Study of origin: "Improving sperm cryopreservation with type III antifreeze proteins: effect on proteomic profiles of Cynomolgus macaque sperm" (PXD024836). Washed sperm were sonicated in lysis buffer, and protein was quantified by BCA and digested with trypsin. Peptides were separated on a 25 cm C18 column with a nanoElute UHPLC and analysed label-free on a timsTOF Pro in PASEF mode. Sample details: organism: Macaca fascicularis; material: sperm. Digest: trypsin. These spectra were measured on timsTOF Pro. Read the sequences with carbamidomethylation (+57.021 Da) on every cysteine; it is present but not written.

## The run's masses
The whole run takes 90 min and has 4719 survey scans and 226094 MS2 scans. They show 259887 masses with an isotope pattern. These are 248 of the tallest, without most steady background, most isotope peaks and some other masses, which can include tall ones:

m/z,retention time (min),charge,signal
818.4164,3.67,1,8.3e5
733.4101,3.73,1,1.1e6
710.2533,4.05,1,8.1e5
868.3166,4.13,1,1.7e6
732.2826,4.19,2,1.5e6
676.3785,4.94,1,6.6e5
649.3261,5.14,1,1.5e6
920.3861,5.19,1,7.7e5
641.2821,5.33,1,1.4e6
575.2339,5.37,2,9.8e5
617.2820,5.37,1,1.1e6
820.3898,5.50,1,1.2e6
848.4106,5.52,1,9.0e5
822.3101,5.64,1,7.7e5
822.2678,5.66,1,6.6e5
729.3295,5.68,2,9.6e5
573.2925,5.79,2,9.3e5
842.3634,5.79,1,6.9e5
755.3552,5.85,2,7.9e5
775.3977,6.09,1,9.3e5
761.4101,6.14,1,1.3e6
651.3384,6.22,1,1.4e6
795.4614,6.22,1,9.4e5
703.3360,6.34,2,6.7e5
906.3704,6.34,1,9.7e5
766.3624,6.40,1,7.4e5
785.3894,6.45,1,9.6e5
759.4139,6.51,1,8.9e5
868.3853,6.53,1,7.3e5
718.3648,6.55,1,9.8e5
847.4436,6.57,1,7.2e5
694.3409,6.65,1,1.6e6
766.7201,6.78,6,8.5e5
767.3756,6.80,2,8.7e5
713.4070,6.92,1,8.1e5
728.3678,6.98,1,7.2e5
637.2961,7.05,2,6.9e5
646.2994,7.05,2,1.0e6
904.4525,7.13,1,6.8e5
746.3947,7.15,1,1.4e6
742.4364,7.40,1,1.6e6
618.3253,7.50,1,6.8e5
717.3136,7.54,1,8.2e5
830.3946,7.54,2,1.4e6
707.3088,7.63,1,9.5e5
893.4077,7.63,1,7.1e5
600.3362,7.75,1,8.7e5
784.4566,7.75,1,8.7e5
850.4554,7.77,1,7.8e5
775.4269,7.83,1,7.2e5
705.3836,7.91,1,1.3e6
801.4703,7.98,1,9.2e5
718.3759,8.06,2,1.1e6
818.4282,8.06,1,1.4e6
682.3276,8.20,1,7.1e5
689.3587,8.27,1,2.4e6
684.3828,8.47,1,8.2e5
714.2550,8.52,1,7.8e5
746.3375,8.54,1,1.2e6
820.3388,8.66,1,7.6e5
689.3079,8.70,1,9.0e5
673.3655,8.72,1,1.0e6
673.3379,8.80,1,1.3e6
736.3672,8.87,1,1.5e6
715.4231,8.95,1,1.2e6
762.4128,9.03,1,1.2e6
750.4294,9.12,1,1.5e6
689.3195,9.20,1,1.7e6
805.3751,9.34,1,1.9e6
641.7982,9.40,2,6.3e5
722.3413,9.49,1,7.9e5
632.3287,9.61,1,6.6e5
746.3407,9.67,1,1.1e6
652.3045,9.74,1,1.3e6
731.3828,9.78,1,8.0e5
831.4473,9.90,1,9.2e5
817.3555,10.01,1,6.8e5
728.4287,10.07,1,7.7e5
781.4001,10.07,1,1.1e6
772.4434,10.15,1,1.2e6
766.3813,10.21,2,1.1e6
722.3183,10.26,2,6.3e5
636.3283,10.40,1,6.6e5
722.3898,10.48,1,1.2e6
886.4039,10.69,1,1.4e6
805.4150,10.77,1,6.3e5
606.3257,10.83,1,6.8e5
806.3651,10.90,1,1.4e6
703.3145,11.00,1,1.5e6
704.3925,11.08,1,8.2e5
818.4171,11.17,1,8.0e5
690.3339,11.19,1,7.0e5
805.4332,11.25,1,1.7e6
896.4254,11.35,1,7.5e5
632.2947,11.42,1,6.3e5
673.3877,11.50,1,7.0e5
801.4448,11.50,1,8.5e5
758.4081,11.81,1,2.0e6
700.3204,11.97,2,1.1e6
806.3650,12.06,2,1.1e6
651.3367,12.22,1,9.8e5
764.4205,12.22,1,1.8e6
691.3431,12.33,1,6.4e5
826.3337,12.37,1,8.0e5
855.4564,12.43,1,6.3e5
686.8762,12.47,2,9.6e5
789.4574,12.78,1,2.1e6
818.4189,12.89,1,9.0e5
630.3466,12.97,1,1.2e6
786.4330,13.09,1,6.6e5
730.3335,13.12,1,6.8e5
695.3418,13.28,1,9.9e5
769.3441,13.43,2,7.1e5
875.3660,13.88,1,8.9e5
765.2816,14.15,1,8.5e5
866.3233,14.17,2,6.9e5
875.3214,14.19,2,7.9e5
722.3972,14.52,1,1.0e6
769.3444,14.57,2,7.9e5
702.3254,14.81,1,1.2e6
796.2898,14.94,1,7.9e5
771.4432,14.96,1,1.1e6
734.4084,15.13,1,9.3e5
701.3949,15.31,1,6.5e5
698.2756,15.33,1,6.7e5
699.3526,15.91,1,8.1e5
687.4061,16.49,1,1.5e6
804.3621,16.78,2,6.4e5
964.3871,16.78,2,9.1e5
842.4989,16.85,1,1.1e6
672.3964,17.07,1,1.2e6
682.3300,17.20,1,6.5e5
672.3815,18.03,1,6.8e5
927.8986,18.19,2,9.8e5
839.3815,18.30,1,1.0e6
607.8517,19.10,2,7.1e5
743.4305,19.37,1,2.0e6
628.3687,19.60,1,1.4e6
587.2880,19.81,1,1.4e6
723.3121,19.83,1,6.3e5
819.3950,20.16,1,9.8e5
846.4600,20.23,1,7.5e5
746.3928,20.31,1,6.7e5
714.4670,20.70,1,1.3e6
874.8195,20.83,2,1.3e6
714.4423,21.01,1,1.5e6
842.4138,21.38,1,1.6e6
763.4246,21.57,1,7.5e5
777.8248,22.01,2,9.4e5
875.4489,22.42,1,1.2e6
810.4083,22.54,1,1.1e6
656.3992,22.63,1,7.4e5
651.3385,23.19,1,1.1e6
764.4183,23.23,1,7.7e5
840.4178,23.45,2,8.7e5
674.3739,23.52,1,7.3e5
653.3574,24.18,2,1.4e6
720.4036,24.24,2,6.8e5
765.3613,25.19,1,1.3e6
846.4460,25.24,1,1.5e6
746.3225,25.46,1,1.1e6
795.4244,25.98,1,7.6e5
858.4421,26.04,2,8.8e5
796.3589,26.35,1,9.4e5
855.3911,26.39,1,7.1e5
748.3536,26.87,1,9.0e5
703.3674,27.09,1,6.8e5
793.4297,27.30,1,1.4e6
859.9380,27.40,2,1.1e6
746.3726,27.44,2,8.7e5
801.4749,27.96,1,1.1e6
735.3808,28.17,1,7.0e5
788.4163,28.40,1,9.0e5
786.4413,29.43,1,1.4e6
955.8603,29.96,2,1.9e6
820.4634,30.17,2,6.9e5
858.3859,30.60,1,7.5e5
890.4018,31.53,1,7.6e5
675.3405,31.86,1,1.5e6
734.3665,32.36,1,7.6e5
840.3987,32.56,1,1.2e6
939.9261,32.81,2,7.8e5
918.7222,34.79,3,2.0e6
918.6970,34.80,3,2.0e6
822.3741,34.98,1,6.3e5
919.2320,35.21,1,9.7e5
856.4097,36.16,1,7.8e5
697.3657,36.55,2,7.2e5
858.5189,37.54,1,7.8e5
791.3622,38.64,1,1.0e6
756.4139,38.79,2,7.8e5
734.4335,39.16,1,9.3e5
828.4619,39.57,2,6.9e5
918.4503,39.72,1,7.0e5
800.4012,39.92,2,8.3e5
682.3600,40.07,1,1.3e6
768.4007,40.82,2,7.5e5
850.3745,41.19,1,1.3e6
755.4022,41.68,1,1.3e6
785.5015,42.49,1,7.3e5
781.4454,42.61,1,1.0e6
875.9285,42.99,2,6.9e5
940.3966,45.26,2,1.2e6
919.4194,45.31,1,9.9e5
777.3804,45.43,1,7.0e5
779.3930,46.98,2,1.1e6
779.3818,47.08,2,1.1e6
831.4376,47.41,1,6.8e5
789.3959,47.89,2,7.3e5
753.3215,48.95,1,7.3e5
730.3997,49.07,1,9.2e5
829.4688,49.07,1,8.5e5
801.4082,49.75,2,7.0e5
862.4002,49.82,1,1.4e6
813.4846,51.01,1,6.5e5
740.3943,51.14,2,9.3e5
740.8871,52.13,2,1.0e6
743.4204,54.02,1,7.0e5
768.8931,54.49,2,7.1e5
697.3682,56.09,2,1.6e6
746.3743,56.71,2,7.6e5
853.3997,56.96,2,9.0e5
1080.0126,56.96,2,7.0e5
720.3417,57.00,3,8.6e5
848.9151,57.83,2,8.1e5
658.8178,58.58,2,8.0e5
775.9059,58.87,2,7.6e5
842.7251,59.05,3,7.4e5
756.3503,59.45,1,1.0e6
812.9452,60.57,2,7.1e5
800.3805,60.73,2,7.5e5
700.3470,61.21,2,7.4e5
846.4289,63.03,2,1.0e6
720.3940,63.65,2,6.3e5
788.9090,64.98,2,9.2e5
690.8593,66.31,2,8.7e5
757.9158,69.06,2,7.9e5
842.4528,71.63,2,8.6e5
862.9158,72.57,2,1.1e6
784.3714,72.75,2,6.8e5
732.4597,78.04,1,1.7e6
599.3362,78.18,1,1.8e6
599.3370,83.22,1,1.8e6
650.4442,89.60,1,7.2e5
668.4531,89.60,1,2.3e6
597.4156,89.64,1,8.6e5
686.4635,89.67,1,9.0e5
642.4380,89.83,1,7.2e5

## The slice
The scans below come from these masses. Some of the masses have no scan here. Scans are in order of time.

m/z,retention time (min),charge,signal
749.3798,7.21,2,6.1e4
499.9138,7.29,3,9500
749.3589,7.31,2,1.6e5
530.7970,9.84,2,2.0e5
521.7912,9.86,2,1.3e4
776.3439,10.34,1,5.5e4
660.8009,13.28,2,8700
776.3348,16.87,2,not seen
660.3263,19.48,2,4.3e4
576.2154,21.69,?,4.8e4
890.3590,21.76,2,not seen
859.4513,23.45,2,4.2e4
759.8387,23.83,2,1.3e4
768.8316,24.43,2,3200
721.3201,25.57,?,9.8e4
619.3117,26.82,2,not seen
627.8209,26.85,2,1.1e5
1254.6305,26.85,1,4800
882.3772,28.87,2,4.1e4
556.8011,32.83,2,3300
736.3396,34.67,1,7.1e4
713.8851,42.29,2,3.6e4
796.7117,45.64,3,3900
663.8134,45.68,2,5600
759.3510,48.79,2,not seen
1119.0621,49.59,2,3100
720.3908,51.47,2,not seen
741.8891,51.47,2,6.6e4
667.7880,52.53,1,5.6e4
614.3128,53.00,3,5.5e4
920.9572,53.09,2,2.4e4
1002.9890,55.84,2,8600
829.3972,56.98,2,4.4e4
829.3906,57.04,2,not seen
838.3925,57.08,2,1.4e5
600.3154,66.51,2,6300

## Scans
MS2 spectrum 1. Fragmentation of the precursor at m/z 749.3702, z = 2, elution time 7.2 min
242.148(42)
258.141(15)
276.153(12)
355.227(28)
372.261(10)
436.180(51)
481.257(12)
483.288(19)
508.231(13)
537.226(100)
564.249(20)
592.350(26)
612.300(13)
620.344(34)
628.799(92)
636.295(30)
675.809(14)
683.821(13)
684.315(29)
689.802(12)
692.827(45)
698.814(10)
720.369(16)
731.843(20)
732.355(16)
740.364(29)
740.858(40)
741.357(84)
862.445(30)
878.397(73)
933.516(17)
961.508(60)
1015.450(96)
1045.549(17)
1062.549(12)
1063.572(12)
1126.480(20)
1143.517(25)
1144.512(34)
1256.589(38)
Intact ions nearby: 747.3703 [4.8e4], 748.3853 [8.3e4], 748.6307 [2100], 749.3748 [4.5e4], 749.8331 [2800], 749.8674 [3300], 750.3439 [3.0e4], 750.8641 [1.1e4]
Proposed peptides:
1. LQLQHQNVTCEK [firm]
Peak labels: y2+ 276.153, y3+ 436.180, y4+ 537.226, y5+ 636.295, y7+ 878.397, y8+ 1015.450, y8++ 508.231, y9+ 1143.517, y10+ 1256.589, y10++ 628.799, y11++ 692.827, b2+ 242.148, b3+ 355.227, b4+ 483.288, b5+ 620.344, b7+ 862.445, b8+ 961.508, b8++ 481.257, b9+ 1062.549, y2-H2O+ 258.141, y9-NH3+ 1126.480, y11-H2O++ 683.821, y11-NH3++ 684.315, a5+ 592.350, a8+ 933.516, parent-H2O++ 740.364, parent-NH3++ 740.858, y9+ isotope 1144.512

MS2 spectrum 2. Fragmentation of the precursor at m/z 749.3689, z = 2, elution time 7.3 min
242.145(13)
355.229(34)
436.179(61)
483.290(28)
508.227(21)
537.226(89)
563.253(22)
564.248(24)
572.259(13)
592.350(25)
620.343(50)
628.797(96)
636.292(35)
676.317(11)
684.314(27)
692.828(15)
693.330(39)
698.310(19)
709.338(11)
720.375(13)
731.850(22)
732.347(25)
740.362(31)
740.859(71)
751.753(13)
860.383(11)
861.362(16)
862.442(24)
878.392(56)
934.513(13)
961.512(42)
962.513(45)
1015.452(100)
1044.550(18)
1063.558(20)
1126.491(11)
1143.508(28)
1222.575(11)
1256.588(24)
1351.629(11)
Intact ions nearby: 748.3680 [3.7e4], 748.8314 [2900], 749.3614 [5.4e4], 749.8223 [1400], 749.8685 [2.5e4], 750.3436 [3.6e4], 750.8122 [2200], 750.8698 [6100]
The same precursor as scan 1 and at about the same time. The peaks in common include that scan's y5+, y7+, y8+, y8++, y9+, y10+, y10++ and y11++.
Proposed peptides:
1. LQLQHQNVTCEK [firm]
Peak labels: y3+ 436.179, y4+ 537.226, y5+ 636.292, y7+ 878.392, y8+ 1015.452, y8++ 508.227, y9+ 1143.508, y9++ 572.259, y10+ 1256.588, y10++ 628.797, y11++ 692.828, b2+ 242.145, b3+ 355.229, b4+ 483.290, b5+ 620.343, b7+ 862.442, b8+ 961.512, b10+ 1222.575, b11+ 1351.629, b11++ 676.317, y7-H2O+ 860.383, y7-NH3+ 861.362, y9-NH3+ 1126.491, y9-H2O++ 563.253, y11-NH3++ 684.314, b9-H2O+ 1044.550, a5+ 592.350, parent-H2O++ 740.362, parent-NH3++ 740.859, b8+ isotope 962.513

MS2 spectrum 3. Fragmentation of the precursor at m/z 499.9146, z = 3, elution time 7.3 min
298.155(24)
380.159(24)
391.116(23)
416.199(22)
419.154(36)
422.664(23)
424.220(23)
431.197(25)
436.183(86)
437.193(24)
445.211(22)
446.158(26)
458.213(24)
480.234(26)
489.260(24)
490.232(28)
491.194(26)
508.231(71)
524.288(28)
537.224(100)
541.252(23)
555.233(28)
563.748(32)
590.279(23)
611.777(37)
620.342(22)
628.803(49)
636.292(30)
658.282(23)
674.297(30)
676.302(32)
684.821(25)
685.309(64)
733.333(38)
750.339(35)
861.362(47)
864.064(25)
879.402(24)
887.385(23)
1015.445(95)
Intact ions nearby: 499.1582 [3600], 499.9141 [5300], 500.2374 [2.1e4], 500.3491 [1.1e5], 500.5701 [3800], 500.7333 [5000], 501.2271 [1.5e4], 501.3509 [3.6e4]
The same neutral mass as scan 2, at another charge and at about the same time. Recurring here: scan 2's b5+, y3+, y4+, y5+, y8+, y8++ and y10++.
Proposed peptides:
1. LQLQHQNVTCEK [firm]
Peak labels: y3+ 436.183, y4+ 537.224, y5+ 636.292, y6+ 750.339, y8+ 1015.445, y8++ 508.231, y10++ 628.803, b5+ 620.342, y3-NH3+ 419.154, y7-NH3+ 861.362, y7-NH3++ 431.197, y9-NH3++ 563.748

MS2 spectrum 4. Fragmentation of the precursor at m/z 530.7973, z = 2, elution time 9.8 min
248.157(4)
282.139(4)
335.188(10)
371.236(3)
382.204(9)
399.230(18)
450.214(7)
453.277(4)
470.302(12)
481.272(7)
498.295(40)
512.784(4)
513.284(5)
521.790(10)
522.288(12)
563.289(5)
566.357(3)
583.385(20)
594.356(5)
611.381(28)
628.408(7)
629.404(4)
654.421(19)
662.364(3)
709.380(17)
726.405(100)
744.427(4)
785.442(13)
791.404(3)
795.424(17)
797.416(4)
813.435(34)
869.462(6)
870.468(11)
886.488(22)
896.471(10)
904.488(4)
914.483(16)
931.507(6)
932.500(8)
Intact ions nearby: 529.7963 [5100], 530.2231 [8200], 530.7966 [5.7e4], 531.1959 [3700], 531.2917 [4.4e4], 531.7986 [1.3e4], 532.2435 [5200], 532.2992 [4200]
Proposed peptides:
1. RLEVLDSTK [firm]
Peak labels: y2+ 248.157, y3+ 335.188, y4+ 450.214, y6+ 662.364, y7+ 791.404, y8+ 904.488, b3+ 399.230, b4+ 498.295, b5+ 611.381, b6+ 726.405, b7+ 813.435, b8+ 914.483, b3-NH3+ 382.204, b4-NH3+ 481.272, b5-NH3+ 594.356, b6-NH3+ 709.380, b7-H2O+ 795.424, b8-H2O+ 896.471, a3+ 371.236, a4+ 470.302, a5+ 583.385, a7+ 785.442, a8+ 886.488, parent-H2O++ 521.790, parent-NH3++ 522.288

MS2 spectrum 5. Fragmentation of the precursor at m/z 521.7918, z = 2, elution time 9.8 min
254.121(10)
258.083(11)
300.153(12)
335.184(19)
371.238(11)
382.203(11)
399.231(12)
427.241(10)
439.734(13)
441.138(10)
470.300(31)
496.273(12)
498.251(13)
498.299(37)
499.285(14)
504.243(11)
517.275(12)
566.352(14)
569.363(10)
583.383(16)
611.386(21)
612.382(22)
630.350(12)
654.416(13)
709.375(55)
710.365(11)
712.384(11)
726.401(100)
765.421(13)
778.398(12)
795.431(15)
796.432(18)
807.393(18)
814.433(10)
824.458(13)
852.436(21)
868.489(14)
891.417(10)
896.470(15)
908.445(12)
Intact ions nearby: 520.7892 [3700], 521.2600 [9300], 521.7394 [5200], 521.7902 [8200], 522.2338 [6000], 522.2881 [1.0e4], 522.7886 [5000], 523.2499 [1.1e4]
Compared with scan 4, the neutral mass is about 18.01 Da lighter. The peaks in common include scan 4's b3+, b4+, b5+ and b6+. Shifted by that mass: that scan's b7+ to 795.431, b8+ to 896.470.
Proposed peptides:
1. RLEVLDS[-18.0106]TK [fair]
2. RLEVLDST[-18.0106]K [speculative]
The doubt is over which residue is modified.
Peak labels (first sequence): b3+ 399.231, b4+ 498.299, b5+ 611.386, b6+ 726.401, b7+ 795.431, b8+ 896.470, y3-NH3+ 300.153, y8-H2O+ 868.489, b3-NH3+ 382.203, b6-NH3+ 709.375, b7-NH3+ 778.398, b8-H2O++ 439.734, a3+ 371.238, a5+ 583.383

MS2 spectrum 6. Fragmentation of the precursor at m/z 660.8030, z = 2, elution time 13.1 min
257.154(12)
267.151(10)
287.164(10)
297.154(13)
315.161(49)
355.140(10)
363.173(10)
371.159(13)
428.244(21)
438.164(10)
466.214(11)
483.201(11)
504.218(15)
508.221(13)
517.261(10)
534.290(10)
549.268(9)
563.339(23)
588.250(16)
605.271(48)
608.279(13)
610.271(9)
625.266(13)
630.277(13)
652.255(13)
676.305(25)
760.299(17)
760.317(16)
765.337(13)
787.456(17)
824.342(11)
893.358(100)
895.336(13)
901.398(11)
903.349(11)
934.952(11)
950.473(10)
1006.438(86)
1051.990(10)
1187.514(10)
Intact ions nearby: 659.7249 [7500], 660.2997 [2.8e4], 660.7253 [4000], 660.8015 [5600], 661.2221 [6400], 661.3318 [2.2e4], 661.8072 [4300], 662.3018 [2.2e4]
Proposed peptides:
1. NSLLGCAPHQHS [firm]
Peak labels: y3+ 371.159, y4+ 508.221, y5+ 605.271, y6+ 676.305, y8+ 893.358, y9+ 1006.438, b3+ 315.161, b4+ 428.244, b11++ 608.279, y5-NH3+ 588.250, b3-H2O+ 297.154, a3+ 287.164, PHQ internal 363.173

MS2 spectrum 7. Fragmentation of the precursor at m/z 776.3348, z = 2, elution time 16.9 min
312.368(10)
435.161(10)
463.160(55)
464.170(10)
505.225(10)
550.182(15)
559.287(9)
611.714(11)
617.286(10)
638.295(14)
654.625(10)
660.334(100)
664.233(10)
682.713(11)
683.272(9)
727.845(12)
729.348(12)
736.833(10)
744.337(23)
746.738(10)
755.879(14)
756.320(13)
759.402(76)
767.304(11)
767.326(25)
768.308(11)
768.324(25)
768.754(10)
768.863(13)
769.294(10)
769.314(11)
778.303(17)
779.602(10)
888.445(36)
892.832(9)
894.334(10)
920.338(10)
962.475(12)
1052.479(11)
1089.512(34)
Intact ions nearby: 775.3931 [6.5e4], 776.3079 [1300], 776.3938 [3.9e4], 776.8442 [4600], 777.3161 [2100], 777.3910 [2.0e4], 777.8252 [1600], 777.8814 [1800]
Proposed peptides:
1. M[+15.9949]EWSNEVTANAQR [firm]
Peak labels: y5+ 559.287, y6+ 660.334, y7+ 759.402, y8+ 888.445, y10+ 1089.512, y11++ 638.295, b3+ 463.160, b4+ 550.182, b5+ 664.233, a3+ 435.161, parent-CH4SO++ 744.337, parent-H2O++ 767.326

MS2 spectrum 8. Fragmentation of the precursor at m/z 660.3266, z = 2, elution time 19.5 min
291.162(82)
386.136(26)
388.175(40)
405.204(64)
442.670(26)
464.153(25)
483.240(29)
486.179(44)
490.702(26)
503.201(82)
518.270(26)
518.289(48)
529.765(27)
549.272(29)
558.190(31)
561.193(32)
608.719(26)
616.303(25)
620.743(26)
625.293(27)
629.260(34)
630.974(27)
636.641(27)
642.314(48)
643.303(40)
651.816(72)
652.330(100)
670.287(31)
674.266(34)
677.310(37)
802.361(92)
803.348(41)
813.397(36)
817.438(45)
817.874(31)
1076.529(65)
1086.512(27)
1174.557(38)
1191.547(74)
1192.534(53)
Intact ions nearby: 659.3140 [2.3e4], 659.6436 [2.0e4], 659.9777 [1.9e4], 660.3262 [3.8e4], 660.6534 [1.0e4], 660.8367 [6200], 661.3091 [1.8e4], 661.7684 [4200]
Proposed peptides:
1. KDGSDWILNGSK [firm]
Peak labels: y3+ 291.162, y4+ 405.204, y5+ 518.289, y7+ 817.438, y10+ 1076.529, y11+ 1191.547, b4+ 388.175, b5+ 503.201, b7+ 802.361, b10+ 1086.512, y10-H2O++ 529.765, b5-NH3+ 486.179, parent-NH3++ 651.816

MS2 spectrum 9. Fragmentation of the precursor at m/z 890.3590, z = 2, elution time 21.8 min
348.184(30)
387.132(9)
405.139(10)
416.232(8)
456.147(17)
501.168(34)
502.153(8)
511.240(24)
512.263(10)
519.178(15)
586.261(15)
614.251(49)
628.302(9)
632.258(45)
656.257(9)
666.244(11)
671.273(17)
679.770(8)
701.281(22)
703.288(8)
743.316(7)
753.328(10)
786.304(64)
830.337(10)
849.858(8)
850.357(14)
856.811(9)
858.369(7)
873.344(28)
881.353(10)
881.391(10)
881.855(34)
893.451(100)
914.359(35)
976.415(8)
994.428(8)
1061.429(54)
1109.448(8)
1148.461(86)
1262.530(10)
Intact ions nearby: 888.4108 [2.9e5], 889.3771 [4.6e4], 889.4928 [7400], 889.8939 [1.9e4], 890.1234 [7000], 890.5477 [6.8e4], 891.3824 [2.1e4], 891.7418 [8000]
Proposed peptides:
1. EM[+15.9949]QNLSFQDCYSNK [firm]
Peak labels: y3+ 348.184, y4+ 511.240, y5+ 671.273, y6+ 786.304, y7+ 914.359, y8+ 1061.429, y9+ 1148.461, b3+ 405.139, b4+ 519.178, b5+ 632.258, b8+ 994.428, b9+ 1109.448, y11-NH3++ 679.770, y12-H2O++ 743.316, b3-H2O+ 387.132, b4-H2O+ 501.168, b4-NH3+ 502.153, b5-H2O+ 614.251, b6-H2O+ 701.281, b8-H2O+ 976.415, parent-H2O++ 881.353, parent-NH3++ 881.855

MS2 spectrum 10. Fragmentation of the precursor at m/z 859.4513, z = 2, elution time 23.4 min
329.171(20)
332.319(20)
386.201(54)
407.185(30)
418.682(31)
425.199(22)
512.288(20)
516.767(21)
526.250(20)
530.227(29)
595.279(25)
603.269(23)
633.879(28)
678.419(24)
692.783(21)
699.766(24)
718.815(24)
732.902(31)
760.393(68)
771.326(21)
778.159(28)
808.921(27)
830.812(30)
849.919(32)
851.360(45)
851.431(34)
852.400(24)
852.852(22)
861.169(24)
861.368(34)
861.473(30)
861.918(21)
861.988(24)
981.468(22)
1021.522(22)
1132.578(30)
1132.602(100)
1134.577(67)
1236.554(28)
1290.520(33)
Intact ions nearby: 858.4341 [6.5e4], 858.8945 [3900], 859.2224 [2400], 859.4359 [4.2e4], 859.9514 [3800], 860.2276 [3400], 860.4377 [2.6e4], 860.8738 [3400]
Proposed peptides:
1. TVQEKPEAVLTSYPR [tentative]
Peak labels: y10+ 1132.602, y14++ 808.921

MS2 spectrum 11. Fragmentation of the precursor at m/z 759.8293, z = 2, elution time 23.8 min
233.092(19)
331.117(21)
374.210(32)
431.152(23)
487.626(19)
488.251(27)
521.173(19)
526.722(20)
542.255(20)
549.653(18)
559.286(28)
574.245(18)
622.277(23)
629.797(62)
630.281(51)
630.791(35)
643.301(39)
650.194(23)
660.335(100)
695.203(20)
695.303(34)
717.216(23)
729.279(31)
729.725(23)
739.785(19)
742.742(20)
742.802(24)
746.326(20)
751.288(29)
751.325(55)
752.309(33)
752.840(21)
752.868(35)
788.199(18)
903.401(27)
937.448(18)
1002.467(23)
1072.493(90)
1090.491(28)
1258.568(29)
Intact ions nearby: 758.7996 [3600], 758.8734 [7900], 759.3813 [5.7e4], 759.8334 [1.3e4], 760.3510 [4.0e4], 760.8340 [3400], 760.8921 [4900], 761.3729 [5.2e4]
Proposed peptides:
1. MEWSN[-17.0265]EVTANAQR [fair]
Peak labels: y3+ 374.210, y4+ 488.251, y5+ 559.286, y6+ 660.335, y10+ 1072.493, y11+ 1258.568, y5-NH3+ 542.255, y6-NH3+ 643.301, a2+ 233.092

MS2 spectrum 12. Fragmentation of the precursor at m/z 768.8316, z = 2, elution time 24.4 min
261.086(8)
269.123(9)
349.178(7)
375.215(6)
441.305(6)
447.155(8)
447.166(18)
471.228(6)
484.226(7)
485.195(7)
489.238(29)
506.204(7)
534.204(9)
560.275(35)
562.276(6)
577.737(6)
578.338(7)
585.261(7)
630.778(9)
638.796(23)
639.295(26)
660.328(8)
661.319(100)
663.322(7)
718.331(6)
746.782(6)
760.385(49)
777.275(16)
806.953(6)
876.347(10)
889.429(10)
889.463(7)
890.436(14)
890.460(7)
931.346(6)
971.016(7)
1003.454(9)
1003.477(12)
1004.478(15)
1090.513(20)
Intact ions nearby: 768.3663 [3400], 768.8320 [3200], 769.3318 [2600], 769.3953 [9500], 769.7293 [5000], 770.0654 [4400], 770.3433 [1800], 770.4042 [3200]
Proposed peptides:
1. MEWSNEVTAN[+0.9840]AQR [tentative]
2. MEWSNEVTANAQ[+0.9840]R [tentative]
The doubt is over which residue is modified.
Peak labels (first sequence): y4+ 489.238, y5+ 560.275, y6+ 661.319, y7+ 760.385, y8+ 889.429, y9+ 1003.477, y10+ 1090.513, y11++ 638.796, b2+ 261.086, b3+ 447.166, b4+ 534.204, b6+ 777.275, b7+ 876.347, y4-H2O+ 471.228, a4+ 506.204, y11++ isotope 639.295

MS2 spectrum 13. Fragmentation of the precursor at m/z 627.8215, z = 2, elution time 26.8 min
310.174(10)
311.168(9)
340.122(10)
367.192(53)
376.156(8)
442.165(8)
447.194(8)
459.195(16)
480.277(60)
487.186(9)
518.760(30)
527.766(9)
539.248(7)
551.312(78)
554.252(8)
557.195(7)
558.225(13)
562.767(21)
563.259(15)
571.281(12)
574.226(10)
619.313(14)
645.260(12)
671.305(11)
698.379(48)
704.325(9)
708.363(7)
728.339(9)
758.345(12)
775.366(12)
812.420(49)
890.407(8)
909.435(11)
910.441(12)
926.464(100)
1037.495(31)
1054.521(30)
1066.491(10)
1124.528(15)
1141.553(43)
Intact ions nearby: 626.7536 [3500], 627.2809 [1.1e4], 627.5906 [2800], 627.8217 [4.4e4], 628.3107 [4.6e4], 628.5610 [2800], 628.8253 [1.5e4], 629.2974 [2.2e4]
Proposed peptides:
1. LSQNNFALGYK [firm]
Peak labels: y2+ 310.174, y3+ 367.192, y4+ 480.277, y5+ 551.312, y6+ 698.379, y7+ 812.420, y8+ 926.464, y9+ 1054.521, y9++ 527.766, y10+ 1141.553, y10++ 571.281, b6+ 704.325, b7+ 775.366, y8-NH3+ 909.435, y9-NH3+ 1037.495, y10-NH3+ 1124.528, y10-NH3++ 562.767, b3-H2O+ 311.168, b5-H2O+ 539.248, b7-NH3+ 758.345, parent-NH3++ 619.313, NNF internal 376.156, NNFA internal 447.194

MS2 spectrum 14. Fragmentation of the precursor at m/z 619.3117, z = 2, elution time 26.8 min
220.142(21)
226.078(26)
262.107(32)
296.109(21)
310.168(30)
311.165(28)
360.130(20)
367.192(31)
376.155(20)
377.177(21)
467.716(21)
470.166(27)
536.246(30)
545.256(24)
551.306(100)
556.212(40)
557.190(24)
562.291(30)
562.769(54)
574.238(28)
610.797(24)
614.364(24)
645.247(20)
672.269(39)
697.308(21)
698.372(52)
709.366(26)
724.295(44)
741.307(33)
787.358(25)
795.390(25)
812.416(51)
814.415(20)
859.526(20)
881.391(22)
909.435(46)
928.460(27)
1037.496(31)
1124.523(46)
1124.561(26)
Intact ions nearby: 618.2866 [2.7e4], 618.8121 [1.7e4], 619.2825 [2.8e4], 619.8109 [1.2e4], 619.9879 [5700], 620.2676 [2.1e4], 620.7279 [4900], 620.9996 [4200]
Compared with scan 13, this peptide measures about 17.02 Da lighter. Shared peaks include scan 13's y2+, y3+, y5+, y6+ and y7+. Moved by the same mass, divided by the ion's charge: scan 13's y8+ to 909.435, y9+ to 1037.496, y10+ to 1124.523, y10++ to 562.769.
Proposed peptides:
1. LSQN[-17.0265]NFALGYK [tentative]
2. LSQNN[-17.0265]FALGYK [speculative]
The doubt is over which residue is modified.
Peak labels (first sequence): y2+ 310.168, y3+ 367.192, y5+ 551.306, y6+ 698.372, y7+ 812.416, y8+ 909.435, y9+ 1037.496, y10+ 1124.523, y10++ 562.769, b9+ 928.460, y7-NH3+ 795.390, b3-H2O+ 311.165, b7-NH3+ 741.307, parent-NH3++ 610.797

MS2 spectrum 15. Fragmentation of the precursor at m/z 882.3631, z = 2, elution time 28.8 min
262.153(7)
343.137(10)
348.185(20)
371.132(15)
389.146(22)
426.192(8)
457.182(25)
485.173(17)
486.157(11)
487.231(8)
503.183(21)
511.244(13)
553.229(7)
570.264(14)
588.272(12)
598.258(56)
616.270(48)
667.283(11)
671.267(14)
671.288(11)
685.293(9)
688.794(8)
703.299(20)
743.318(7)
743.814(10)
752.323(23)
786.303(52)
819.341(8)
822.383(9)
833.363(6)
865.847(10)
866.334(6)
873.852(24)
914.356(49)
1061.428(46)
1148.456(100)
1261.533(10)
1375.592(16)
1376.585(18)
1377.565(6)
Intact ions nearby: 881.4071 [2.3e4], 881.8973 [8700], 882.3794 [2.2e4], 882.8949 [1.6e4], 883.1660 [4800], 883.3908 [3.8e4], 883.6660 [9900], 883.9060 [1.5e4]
Compared with scan 9, the neutral mass is about 15.99 Da lighter. Recurring here: that scan's y3+, y4+, y5+, y6+, y7+, y8+ and y9+. Shifted by that mass: scan 9's b3+ to 389.146, b4+ to 503.183, b5+ to 616.270.
Proposed peptides:
1. EMQNLSFQDCYSNK [firm]
Peak labels: y3+ 348.185, y4+ 511.244, y5+ 671.267, y6+ 786.303, y7+ 914.356, y8+ 1061.428, y9+ 1148.456, y10+ 1261.533, y11+ 1375.592, y12++ 752.323, b3+ 389.146, b4+ 503.183, b5+ 616.270, b6+ 703.299, y12-H2O++ 743.318, y12-NH3++ 743.814, b3-H2O+ 371.132, b4-H2O+ 485.173, b4-NH3+ 486.157, b5-H2O+ 598.258, b6-H2O+ 685.293, a5+ 588.272, parent-NH3++ 873.852, MQNL internal 487.231, y11+ isotope 1376.585

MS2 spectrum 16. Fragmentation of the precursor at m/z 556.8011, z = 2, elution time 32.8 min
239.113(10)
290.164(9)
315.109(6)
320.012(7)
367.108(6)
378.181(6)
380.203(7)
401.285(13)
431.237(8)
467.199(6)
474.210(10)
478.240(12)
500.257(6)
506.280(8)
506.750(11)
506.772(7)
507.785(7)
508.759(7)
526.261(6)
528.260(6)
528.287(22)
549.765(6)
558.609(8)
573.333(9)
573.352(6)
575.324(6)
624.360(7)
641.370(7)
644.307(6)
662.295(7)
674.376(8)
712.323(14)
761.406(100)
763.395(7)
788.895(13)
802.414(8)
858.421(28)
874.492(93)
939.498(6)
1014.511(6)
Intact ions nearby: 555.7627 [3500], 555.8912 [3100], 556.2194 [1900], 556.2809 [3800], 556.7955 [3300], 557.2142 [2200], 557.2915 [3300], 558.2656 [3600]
Proposed peptides: none found

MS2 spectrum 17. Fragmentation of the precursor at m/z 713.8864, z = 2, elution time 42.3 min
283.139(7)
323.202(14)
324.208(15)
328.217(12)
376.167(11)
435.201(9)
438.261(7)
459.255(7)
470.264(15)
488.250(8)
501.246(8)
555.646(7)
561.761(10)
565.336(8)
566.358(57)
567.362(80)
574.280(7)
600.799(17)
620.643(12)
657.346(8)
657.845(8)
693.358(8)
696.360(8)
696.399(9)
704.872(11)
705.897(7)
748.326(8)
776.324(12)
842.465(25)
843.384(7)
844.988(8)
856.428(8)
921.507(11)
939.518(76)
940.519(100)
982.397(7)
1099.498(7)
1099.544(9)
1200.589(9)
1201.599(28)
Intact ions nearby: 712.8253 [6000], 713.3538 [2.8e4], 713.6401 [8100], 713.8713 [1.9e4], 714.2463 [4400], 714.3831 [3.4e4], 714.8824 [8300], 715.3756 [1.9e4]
Proposed peptides:
1. ILTCPFEPPKPK [firm]
Peak labels: y5+ 566.358, y7+ 842.465, y8+ 939.518, y8++ 470.264, y9+ 1099.544, y10+ 1200.589, y10++ 600.799, y11++ 657.346, b3+ 328.217, b4+ 488.250, y8-H2O+ 921.507, parent-H2O++ 704.872, PPK internal 323.202, PFEPPK internal 696.360, y11++ isotope 657.845

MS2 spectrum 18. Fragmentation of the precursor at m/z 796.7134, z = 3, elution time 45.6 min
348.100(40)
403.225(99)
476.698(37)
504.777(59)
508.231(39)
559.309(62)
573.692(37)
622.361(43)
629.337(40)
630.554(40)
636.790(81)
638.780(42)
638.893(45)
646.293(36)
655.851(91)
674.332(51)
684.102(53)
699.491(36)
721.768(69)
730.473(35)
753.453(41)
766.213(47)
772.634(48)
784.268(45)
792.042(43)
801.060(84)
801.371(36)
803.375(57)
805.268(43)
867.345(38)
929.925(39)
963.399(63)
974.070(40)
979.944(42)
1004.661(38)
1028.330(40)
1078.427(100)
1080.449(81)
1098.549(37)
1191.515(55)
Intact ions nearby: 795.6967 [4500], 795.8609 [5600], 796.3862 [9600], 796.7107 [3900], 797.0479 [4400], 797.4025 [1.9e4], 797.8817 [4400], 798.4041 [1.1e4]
Proposed peptides:
1. KIPSLNVDCAVLDCEDGVAANK [good]
Peak labels: y4+ 403.225, y6+ 559.309, y7+ 674.332, y8+ 803.375, y9+ 963.399, y10+ 1078.427, y11+ 1191.515, b10+ 1098.549, b12++ 655.851, y12-H2O++ 636.790

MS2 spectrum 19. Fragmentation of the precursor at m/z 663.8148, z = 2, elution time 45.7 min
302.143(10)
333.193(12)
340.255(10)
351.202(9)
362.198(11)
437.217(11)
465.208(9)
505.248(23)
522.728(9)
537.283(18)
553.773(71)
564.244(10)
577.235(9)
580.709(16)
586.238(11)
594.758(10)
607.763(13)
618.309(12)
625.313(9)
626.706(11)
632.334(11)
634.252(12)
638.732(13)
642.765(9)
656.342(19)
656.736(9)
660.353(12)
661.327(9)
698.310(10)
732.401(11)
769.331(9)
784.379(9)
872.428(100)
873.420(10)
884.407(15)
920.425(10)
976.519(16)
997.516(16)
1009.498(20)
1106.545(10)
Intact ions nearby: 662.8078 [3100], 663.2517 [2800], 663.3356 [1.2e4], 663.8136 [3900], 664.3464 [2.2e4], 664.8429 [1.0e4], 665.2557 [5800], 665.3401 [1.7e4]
Proposed peptides:
1. GYPHPDWIWR [fair]
Peak labels: y4+ 660.353, y6+ 872.428, y7+ 1009.498, y7++ 505.248, y8+ 1106.545, y8++ 553.773

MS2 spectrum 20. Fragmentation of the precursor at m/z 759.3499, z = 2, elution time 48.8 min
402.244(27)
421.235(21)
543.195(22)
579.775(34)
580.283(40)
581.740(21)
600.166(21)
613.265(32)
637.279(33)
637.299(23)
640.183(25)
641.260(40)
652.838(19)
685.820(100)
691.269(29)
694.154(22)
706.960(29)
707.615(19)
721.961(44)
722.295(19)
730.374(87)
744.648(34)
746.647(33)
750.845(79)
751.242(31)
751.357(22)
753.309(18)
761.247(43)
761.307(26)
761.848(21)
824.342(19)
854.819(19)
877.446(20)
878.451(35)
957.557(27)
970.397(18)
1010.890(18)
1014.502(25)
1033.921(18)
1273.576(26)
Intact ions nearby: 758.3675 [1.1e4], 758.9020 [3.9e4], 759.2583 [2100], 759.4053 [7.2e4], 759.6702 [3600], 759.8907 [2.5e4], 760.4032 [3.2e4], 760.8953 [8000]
Proposed peptides:
1. FPDSGHFNVDNIR [firm]
Peak labels: y3+ 402.244, y6+ 730.374, y7+ 877.446, y8+ 1014.502, y10++ 579.775, y11+ 1273.576, y11++ 637.299, y12++ 685.820, b6+ 641.260, a6+ 613.265, parent-NH3++ 750.845

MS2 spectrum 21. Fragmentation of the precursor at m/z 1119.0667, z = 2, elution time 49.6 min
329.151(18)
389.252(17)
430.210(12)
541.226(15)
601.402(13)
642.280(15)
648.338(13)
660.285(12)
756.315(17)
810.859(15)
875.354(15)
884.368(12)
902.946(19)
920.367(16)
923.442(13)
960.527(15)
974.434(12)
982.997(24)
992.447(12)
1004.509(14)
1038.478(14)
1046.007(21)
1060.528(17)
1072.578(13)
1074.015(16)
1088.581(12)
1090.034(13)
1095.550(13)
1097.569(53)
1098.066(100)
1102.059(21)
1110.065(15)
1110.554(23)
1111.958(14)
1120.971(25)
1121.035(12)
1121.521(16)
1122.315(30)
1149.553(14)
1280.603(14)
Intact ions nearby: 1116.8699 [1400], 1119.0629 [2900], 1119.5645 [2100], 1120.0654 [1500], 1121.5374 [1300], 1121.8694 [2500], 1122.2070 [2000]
Proposed peptides:
1. TQGGSQTNYVLQTEELVAK[+43.0058]K [speculative]
2. TQGGSQTNYVLQTEELVAKK[+43.0058] [speculative]
The doubt is over which residue is modified.
Peak labels (first sequence): y3+ 389.252, y5+ 601.402, y8+ 960.527, y9+ 1088.581, y18++ 1004.509, b7+ 660.285, b11+ 1149.553, b19++ 1046.007, b6-H2O+ 541.226, b7-H2O+ 642.280, b8-H2O+ 756.315, b9-NH3+ 920.367, parent-H2O++ 1110.065, parent-NH3++ 1110.554

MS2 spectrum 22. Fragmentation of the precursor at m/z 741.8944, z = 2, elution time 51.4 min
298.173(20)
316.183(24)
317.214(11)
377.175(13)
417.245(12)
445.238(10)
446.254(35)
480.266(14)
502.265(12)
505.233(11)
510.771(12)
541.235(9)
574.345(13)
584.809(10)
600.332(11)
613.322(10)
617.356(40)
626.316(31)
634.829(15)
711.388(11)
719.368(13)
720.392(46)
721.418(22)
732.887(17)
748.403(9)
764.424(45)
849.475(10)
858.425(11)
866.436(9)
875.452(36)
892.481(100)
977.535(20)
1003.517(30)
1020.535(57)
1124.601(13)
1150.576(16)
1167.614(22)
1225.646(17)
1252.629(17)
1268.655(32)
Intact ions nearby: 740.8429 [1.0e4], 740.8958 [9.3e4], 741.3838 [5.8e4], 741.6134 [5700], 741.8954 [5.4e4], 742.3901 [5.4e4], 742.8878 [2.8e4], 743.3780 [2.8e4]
Proposed peptides:
1. TITFQQFK[+43.0058]EAVK [good]
Peak labels: y3+ 317.214, y4+ 446.254, y5+ 617.356, y6+ 764.424, y7+ 892.481, y8+ 1020.535, y8++ 510.771, y9+ 1167.614, y10+ 1268.655, y10++ 634.829, b3+ 316.183, b6+ 719.368, b7+ 866.436, y5-NH3+ 600.332, y7-NH3+ 875.452, y8-NH3+ 1003.517, y8-NH3++ 502.265, y9-NH3+ 1150.576, y10-NH3++ 626.316, b3-H2O+ 298.173, b4-H2O+ 445.238, parent-H2O++ 732.887, TFQQ internal 505.233

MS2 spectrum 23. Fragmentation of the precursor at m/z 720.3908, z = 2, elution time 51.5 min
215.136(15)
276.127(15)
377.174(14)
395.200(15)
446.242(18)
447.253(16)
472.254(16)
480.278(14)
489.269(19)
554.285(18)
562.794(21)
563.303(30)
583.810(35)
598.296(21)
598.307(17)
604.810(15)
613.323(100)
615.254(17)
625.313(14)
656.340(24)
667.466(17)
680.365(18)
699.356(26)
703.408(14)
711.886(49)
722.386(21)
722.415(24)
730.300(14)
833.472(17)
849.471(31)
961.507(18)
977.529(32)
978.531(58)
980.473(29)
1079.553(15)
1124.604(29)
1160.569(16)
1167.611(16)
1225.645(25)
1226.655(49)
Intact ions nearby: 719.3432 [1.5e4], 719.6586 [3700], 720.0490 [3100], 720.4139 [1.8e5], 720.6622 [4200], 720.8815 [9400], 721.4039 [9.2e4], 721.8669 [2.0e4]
Compared with scan 22, the neutral mass is about 43.01 Da lighter. Moved by the same mass, divided by the ion's charge: scan 22's y7+ to 849.471, y8+ to 977.529, y8++ to 489.269, y9+ to 1124.604, y10+ to 1225.645.
Proposed peptides:
1. TITFQQFKEAVK [good]
Peak labels: y7+ 849.471, y8+ 977.529, y8++ 489.269, y9+ 1124.604, y10+ 1225.645, y10++ 613.323, b2+ 215.136, y6-H2O+ 703.408, y9-NH3++ 554.285, y10-NH3++ 604.810

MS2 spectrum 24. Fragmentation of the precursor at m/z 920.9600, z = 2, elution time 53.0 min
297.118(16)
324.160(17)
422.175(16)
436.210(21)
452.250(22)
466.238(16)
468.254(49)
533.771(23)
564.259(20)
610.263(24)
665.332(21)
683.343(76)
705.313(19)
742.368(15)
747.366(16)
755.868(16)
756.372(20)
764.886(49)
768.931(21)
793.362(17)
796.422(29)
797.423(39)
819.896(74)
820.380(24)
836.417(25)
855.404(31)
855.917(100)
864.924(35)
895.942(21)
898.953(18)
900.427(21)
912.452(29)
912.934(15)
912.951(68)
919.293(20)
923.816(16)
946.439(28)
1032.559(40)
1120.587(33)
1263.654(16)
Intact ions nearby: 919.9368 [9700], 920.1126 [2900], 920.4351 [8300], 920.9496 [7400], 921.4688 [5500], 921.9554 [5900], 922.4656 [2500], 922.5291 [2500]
Proposed peptides:
1. FENAFLSHVISQHQAL [good]
Peak labels: y4+ 468.254, y6+ 683.343, y7+ 796.422, y9+ 1032.559, b8+ 946.439, b13++ 755.868, b14++ 819.896, b15++ 855.404, y6-H2O+ 665.332, b6-NH3+ 705.313, b13-NH3++ 747.366, parent-NH3++ 912.452, ISQH internal 466.238, b13++ isotope 756.372

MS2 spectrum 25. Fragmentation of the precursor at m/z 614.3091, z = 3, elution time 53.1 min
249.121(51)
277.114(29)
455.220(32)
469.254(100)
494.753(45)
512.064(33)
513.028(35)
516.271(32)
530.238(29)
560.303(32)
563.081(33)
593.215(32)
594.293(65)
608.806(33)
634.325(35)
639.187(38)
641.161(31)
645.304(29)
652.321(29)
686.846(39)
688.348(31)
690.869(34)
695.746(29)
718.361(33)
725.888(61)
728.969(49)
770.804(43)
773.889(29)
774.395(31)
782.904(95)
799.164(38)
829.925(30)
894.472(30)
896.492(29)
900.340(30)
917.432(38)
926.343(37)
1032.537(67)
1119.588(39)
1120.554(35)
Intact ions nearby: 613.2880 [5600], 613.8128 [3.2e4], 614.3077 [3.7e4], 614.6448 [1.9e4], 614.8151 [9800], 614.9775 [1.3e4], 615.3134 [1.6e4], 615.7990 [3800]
Proposed peptides:
1. FENAFLSHVISQHQAL [tentative]
Peak labels: y9+ 1032.537, y10+ 1119.588, y10++ 560.303, y13++ 725.888, y14++ 782.904, b2+ 277.114, y14-H2O++ 773.889, y14-NH3++ 774.395, a2+ 249.121

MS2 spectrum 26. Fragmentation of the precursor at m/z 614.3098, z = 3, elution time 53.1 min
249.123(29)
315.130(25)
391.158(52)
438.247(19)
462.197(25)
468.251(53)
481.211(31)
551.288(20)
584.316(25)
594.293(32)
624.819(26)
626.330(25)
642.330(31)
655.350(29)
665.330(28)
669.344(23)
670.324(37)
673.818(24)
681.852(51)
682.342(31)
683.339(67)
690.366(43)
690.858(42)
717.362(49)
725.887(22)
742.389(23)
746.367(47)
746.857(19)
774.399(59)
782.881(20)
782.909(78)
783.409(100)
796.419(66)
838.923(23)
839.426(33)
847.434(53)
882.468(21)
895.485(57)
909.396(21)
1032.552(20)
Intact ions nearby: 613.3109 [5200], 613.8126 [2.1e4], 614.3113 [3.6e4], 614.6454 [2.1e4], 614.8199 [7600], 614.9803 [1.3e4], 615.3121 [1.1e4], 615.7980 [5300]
Same neutral mass as scan 24, at another charge and at about the same time. The peaks in common include that scan's y4+, y6+, y7+ and y9+.
Proposed peptides:
1. FENAFLSHVISQHQAL [firm]
Peak labels: y4+ 468.251, y6+ 683.339, y7+ 796.419, y8+ 895.485, y9+ 1032.552, y12++ 690.366, y13++ 725.887, y14++ 782.909, y15++ 847.434, b3+ 391.158, b4+ 462.197, y6-H2O+ 665.330, y10-H2O++ 551.288, y12-NH3++ 681.852, y13-NH3++ 717.362, y14-NH3++ 774.399, y15-NH3++ 838.923, b13-H2O++ 746.857, a2+ 249.123, ENA internal 315.130, SQHQ internal 481.211, y14++ isotope 783.409, y15-NH3++ isotope 839.426

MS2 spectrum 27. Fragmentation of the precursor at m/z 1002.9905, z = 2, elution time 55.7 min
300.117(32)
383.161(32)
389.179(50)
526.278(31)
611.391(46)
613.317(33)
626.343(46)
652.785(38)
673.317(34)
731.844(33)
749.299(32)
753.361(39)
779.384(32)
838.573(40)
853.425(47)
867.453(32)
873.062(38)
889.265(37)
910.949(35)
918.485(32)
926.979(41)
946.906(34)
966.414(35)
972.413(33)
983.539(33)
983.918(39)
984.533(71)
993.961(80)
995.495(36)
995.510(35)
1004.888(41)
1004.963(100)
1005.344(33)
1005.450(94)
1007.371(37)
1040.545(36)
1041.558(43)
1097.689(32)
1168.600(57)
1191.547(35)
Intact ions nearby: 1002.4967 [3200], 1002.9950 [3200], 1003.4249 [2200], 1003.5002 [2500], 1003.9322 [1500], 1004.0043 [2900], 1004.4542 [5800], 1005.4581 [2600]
Proposed peptides: unassigned

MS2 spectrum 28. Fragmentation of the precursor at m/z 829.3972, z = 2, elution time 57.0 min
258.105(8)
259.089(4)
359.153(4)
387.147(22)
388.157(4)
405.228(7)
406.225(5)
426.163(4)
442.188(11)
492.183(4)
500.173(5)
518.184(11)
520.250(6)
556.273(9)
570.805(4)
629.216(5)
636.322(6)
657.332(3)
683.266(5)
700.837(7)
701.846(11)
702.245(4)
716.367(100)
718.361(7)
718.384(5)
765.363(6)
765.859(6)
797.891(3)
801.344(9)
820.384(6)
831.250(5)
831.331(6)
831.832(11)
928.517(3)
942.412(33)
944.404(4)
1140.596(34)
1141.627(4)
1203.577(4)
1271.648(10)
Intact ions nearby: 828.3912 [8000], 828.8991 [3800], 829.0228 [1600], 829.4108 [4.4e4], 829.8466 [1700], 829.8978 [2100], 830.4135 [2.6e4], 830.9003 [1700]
Proposed peptides:
1. GAEEME[-18.0106]TVIPVDVMR [tentative]
2. GAEEMET[-18.0106]VIPVDVMR [tentative]
The doubt is over which residue is modified.
Peak labels (first sequence): y3+ 405.228, y4+ 520.250, y6+ 716.367, y8+ 928.517, y10+ 1140.596, y10++ 570.805, y11++ 636.322, y12++ 700.837, y13++ 765.363, b3+ 258.105, b4+ 387.147, b5+ 518.184, b6+ 629.216, b9+ 942.412, y7-H2O++ 406.225, b5-H2O+ 500.173, a4+ 359.153, parent-H2O++ 820.384, EE internal 259.089, y13++ isotope 765.859

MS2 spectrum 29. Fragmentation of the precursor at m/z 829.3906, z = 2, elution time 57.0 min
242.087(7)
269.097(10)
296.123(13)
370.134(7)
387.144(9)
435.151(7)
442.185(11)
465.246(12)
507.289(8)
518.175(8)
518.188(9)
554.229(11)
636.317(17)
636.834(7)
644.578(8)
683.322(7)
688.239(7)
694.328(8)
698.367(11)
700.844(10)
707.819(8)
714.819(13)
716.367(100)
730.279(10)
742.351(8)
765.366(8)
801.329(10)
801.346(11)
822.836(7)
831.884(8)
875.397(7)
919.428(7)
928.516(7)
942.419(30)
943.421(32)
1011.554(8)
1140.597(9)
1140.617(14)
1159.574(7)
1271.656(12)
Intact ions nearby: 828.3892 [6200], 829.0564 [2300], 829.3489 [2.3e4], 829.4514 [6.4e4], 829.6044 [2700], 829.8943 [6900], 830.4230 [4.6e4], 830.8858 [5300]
Proposed peptides:
1. GAEEMET[-18.0106]VIPVDVMR [good]
Peak labels: y6+ 716.367, y8+ 928.516, y9+ 1011.554, y10+ 1140.617, y11+ 1271.656, y11++ 636.317, y12++ 700.844, y13++ 765.366, b4+ 387.144, b5+ 518.188, b7+ 730.279, b9+ 942.419, y6-H2O+ 698.367, b9+ isotope 943.421

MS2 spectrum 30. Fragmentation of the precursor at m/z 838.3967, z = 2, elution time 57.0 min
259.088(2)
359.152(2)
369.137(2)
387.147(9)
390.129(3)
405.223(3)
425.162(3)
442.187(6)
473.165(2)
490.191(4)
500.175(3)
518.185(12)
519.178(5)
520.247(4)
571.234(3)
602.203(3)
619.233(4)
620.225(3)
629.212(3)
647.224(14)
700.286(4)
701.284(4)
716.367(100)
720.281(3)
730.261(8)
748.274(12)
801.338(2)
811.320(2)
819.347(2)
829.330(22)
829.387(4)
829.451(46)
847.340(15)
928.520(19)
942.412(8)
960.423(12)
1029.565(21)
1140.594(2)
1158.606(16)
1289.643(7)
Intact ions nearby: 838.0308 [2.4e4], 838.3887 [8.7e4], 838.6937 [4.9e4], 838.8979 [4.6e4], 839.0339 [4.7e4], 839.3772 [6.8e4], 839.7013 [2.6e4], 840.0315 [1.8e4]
Against scan 29, this peptide measures about 18.01 Da heavier. Recurring here: that scan's b4+, b5+, y6+ and y8+. Moved by the same mass: that scan's b7+ to 748.274, b9+ to 960.423, y9+ to 1029.565, y10+ to 1158.606, y11+ to 1289.643.
Proposed peptides:
1. GAEEMETVIPVDVMR [firm]
Peak labels: y3+ 405.223, y4+ 520.247, y6+ 716.367, y7+ 829.451, y8+ 928.520, y9+ 1029.565, y10+ 1158.606, y11+ 1289.643, b4+ 387.147, b5+ 518.185, b6+ 647.224, b7+ 748.274, b8+ 847.340, b9+ 960.423, y10-H2O+ 1140.594, b4-H2O+ 369.137, b5-H2O+ 500.175, b6-H2O+ 629.212, b7-H2O+ 730.261, b8-H2O+ 829.330, b9-H2O+ 942.412, a4+ 359.152, a5+ 490.191, a6+ 619.233, a7+ 720.281, a8+ 819.347, parent-H2O++ 829.387, EE internal 259.088, EEM internal 390.129

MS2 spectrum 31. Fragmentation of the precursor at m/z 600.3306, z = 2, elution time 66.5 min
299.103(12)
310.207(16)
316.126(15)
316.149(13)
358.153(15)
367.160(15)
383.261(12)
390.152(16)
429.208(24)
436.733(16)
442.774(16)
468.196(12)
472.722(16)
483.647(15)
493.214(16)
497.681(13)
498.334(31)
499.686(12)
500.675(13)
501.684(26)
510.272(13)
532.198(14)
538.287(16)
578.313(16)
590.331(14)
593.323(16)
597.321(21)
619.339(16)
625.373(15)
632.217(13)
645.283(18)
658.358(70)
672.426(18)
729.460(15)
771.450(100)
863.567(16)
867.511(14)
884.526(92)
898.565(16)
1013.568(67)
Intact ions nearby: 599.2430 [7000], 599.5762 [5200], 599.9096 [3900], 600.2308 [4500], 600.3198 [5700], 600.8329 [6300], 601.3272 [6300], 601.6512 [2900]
Proposed peptides:
1. WELLCPLLR [firm]
Peak labels: y4+ 498.334, y5+ 658.358, y6+ 771.450, y7+ 884.526, y7++ 442.774, y8+ 1013.568, b2+ 316.126, b3+ 429.208, y7-NH3+ 867.511

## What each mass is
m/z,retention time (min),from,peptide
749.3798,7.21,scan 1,LQLQHQNVTCEK
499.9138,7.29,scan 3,LQLQHQNVTCEK
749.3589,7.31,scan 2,LQLQHQNVTCEK
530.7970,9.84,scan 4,RLEVLDSTK
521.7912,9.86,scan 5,RLEVLDS[-18.0106]TK (site uncertain)
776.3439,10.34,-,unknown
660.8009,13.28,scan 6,NSLLGCAPHQHS
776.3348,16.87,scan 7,M[+15.9949]EWSNEVTANAQR
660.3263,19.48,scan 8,KDGSDWILNGSK
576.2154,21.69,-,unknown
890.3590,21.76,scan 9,EM[+15.9949]QNLSFQDCYSNK
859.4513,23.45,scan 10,TVQEKPEAVLTSYPR (uncertain)
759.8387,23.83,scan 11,MEWSN[-17.0265]EVTANAQR (uncertain)
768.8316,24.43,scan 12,MEWSNEVTAN[+0.9840]AQR (site uncertain)
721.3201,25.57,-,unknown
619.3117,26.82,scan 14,LSQN[-17.0265]NFALGYK (uncertain)
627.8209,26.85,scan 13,LSQNNFALGYK
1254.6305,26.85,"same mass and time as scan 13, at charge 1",LSQNNFALGYK
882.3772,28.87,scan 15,EMQNLSFQDCYSNK
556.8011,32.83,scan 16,unknown
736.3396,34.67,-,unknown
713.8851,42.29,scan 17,ILTCPFEPPKPK
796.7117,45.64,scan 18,KIPSLNVDCAVLDCEDGVAANK
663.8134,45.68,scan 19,GYPHPDWIWR (uncertain)
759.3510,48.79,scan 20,FPDSGHFNVDNIR
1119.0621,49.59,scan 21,TQGGSQTNYVLQTEELVAK[+43.0058]K (only a guess)
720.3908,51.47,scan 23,TITFQQFKEAVK
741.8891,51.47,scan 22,TITFQQFK[+43.0058]EAVK
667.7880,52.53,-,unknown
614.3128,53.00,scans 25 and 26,FENAFLSHVISQHQAL
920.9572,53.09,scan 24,FENAFLSHVISQHQAL
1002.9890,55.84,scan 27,unknown
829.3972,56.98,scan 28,GAEEME[-18.0106]TVIPVDVMR (site uncertain)
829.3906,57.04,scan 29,GAEEMET[-18.0106]VIPVDVMR
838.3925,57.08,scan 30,GAEEMETVIPVDVMR
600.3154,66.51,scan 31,WELLCPLLR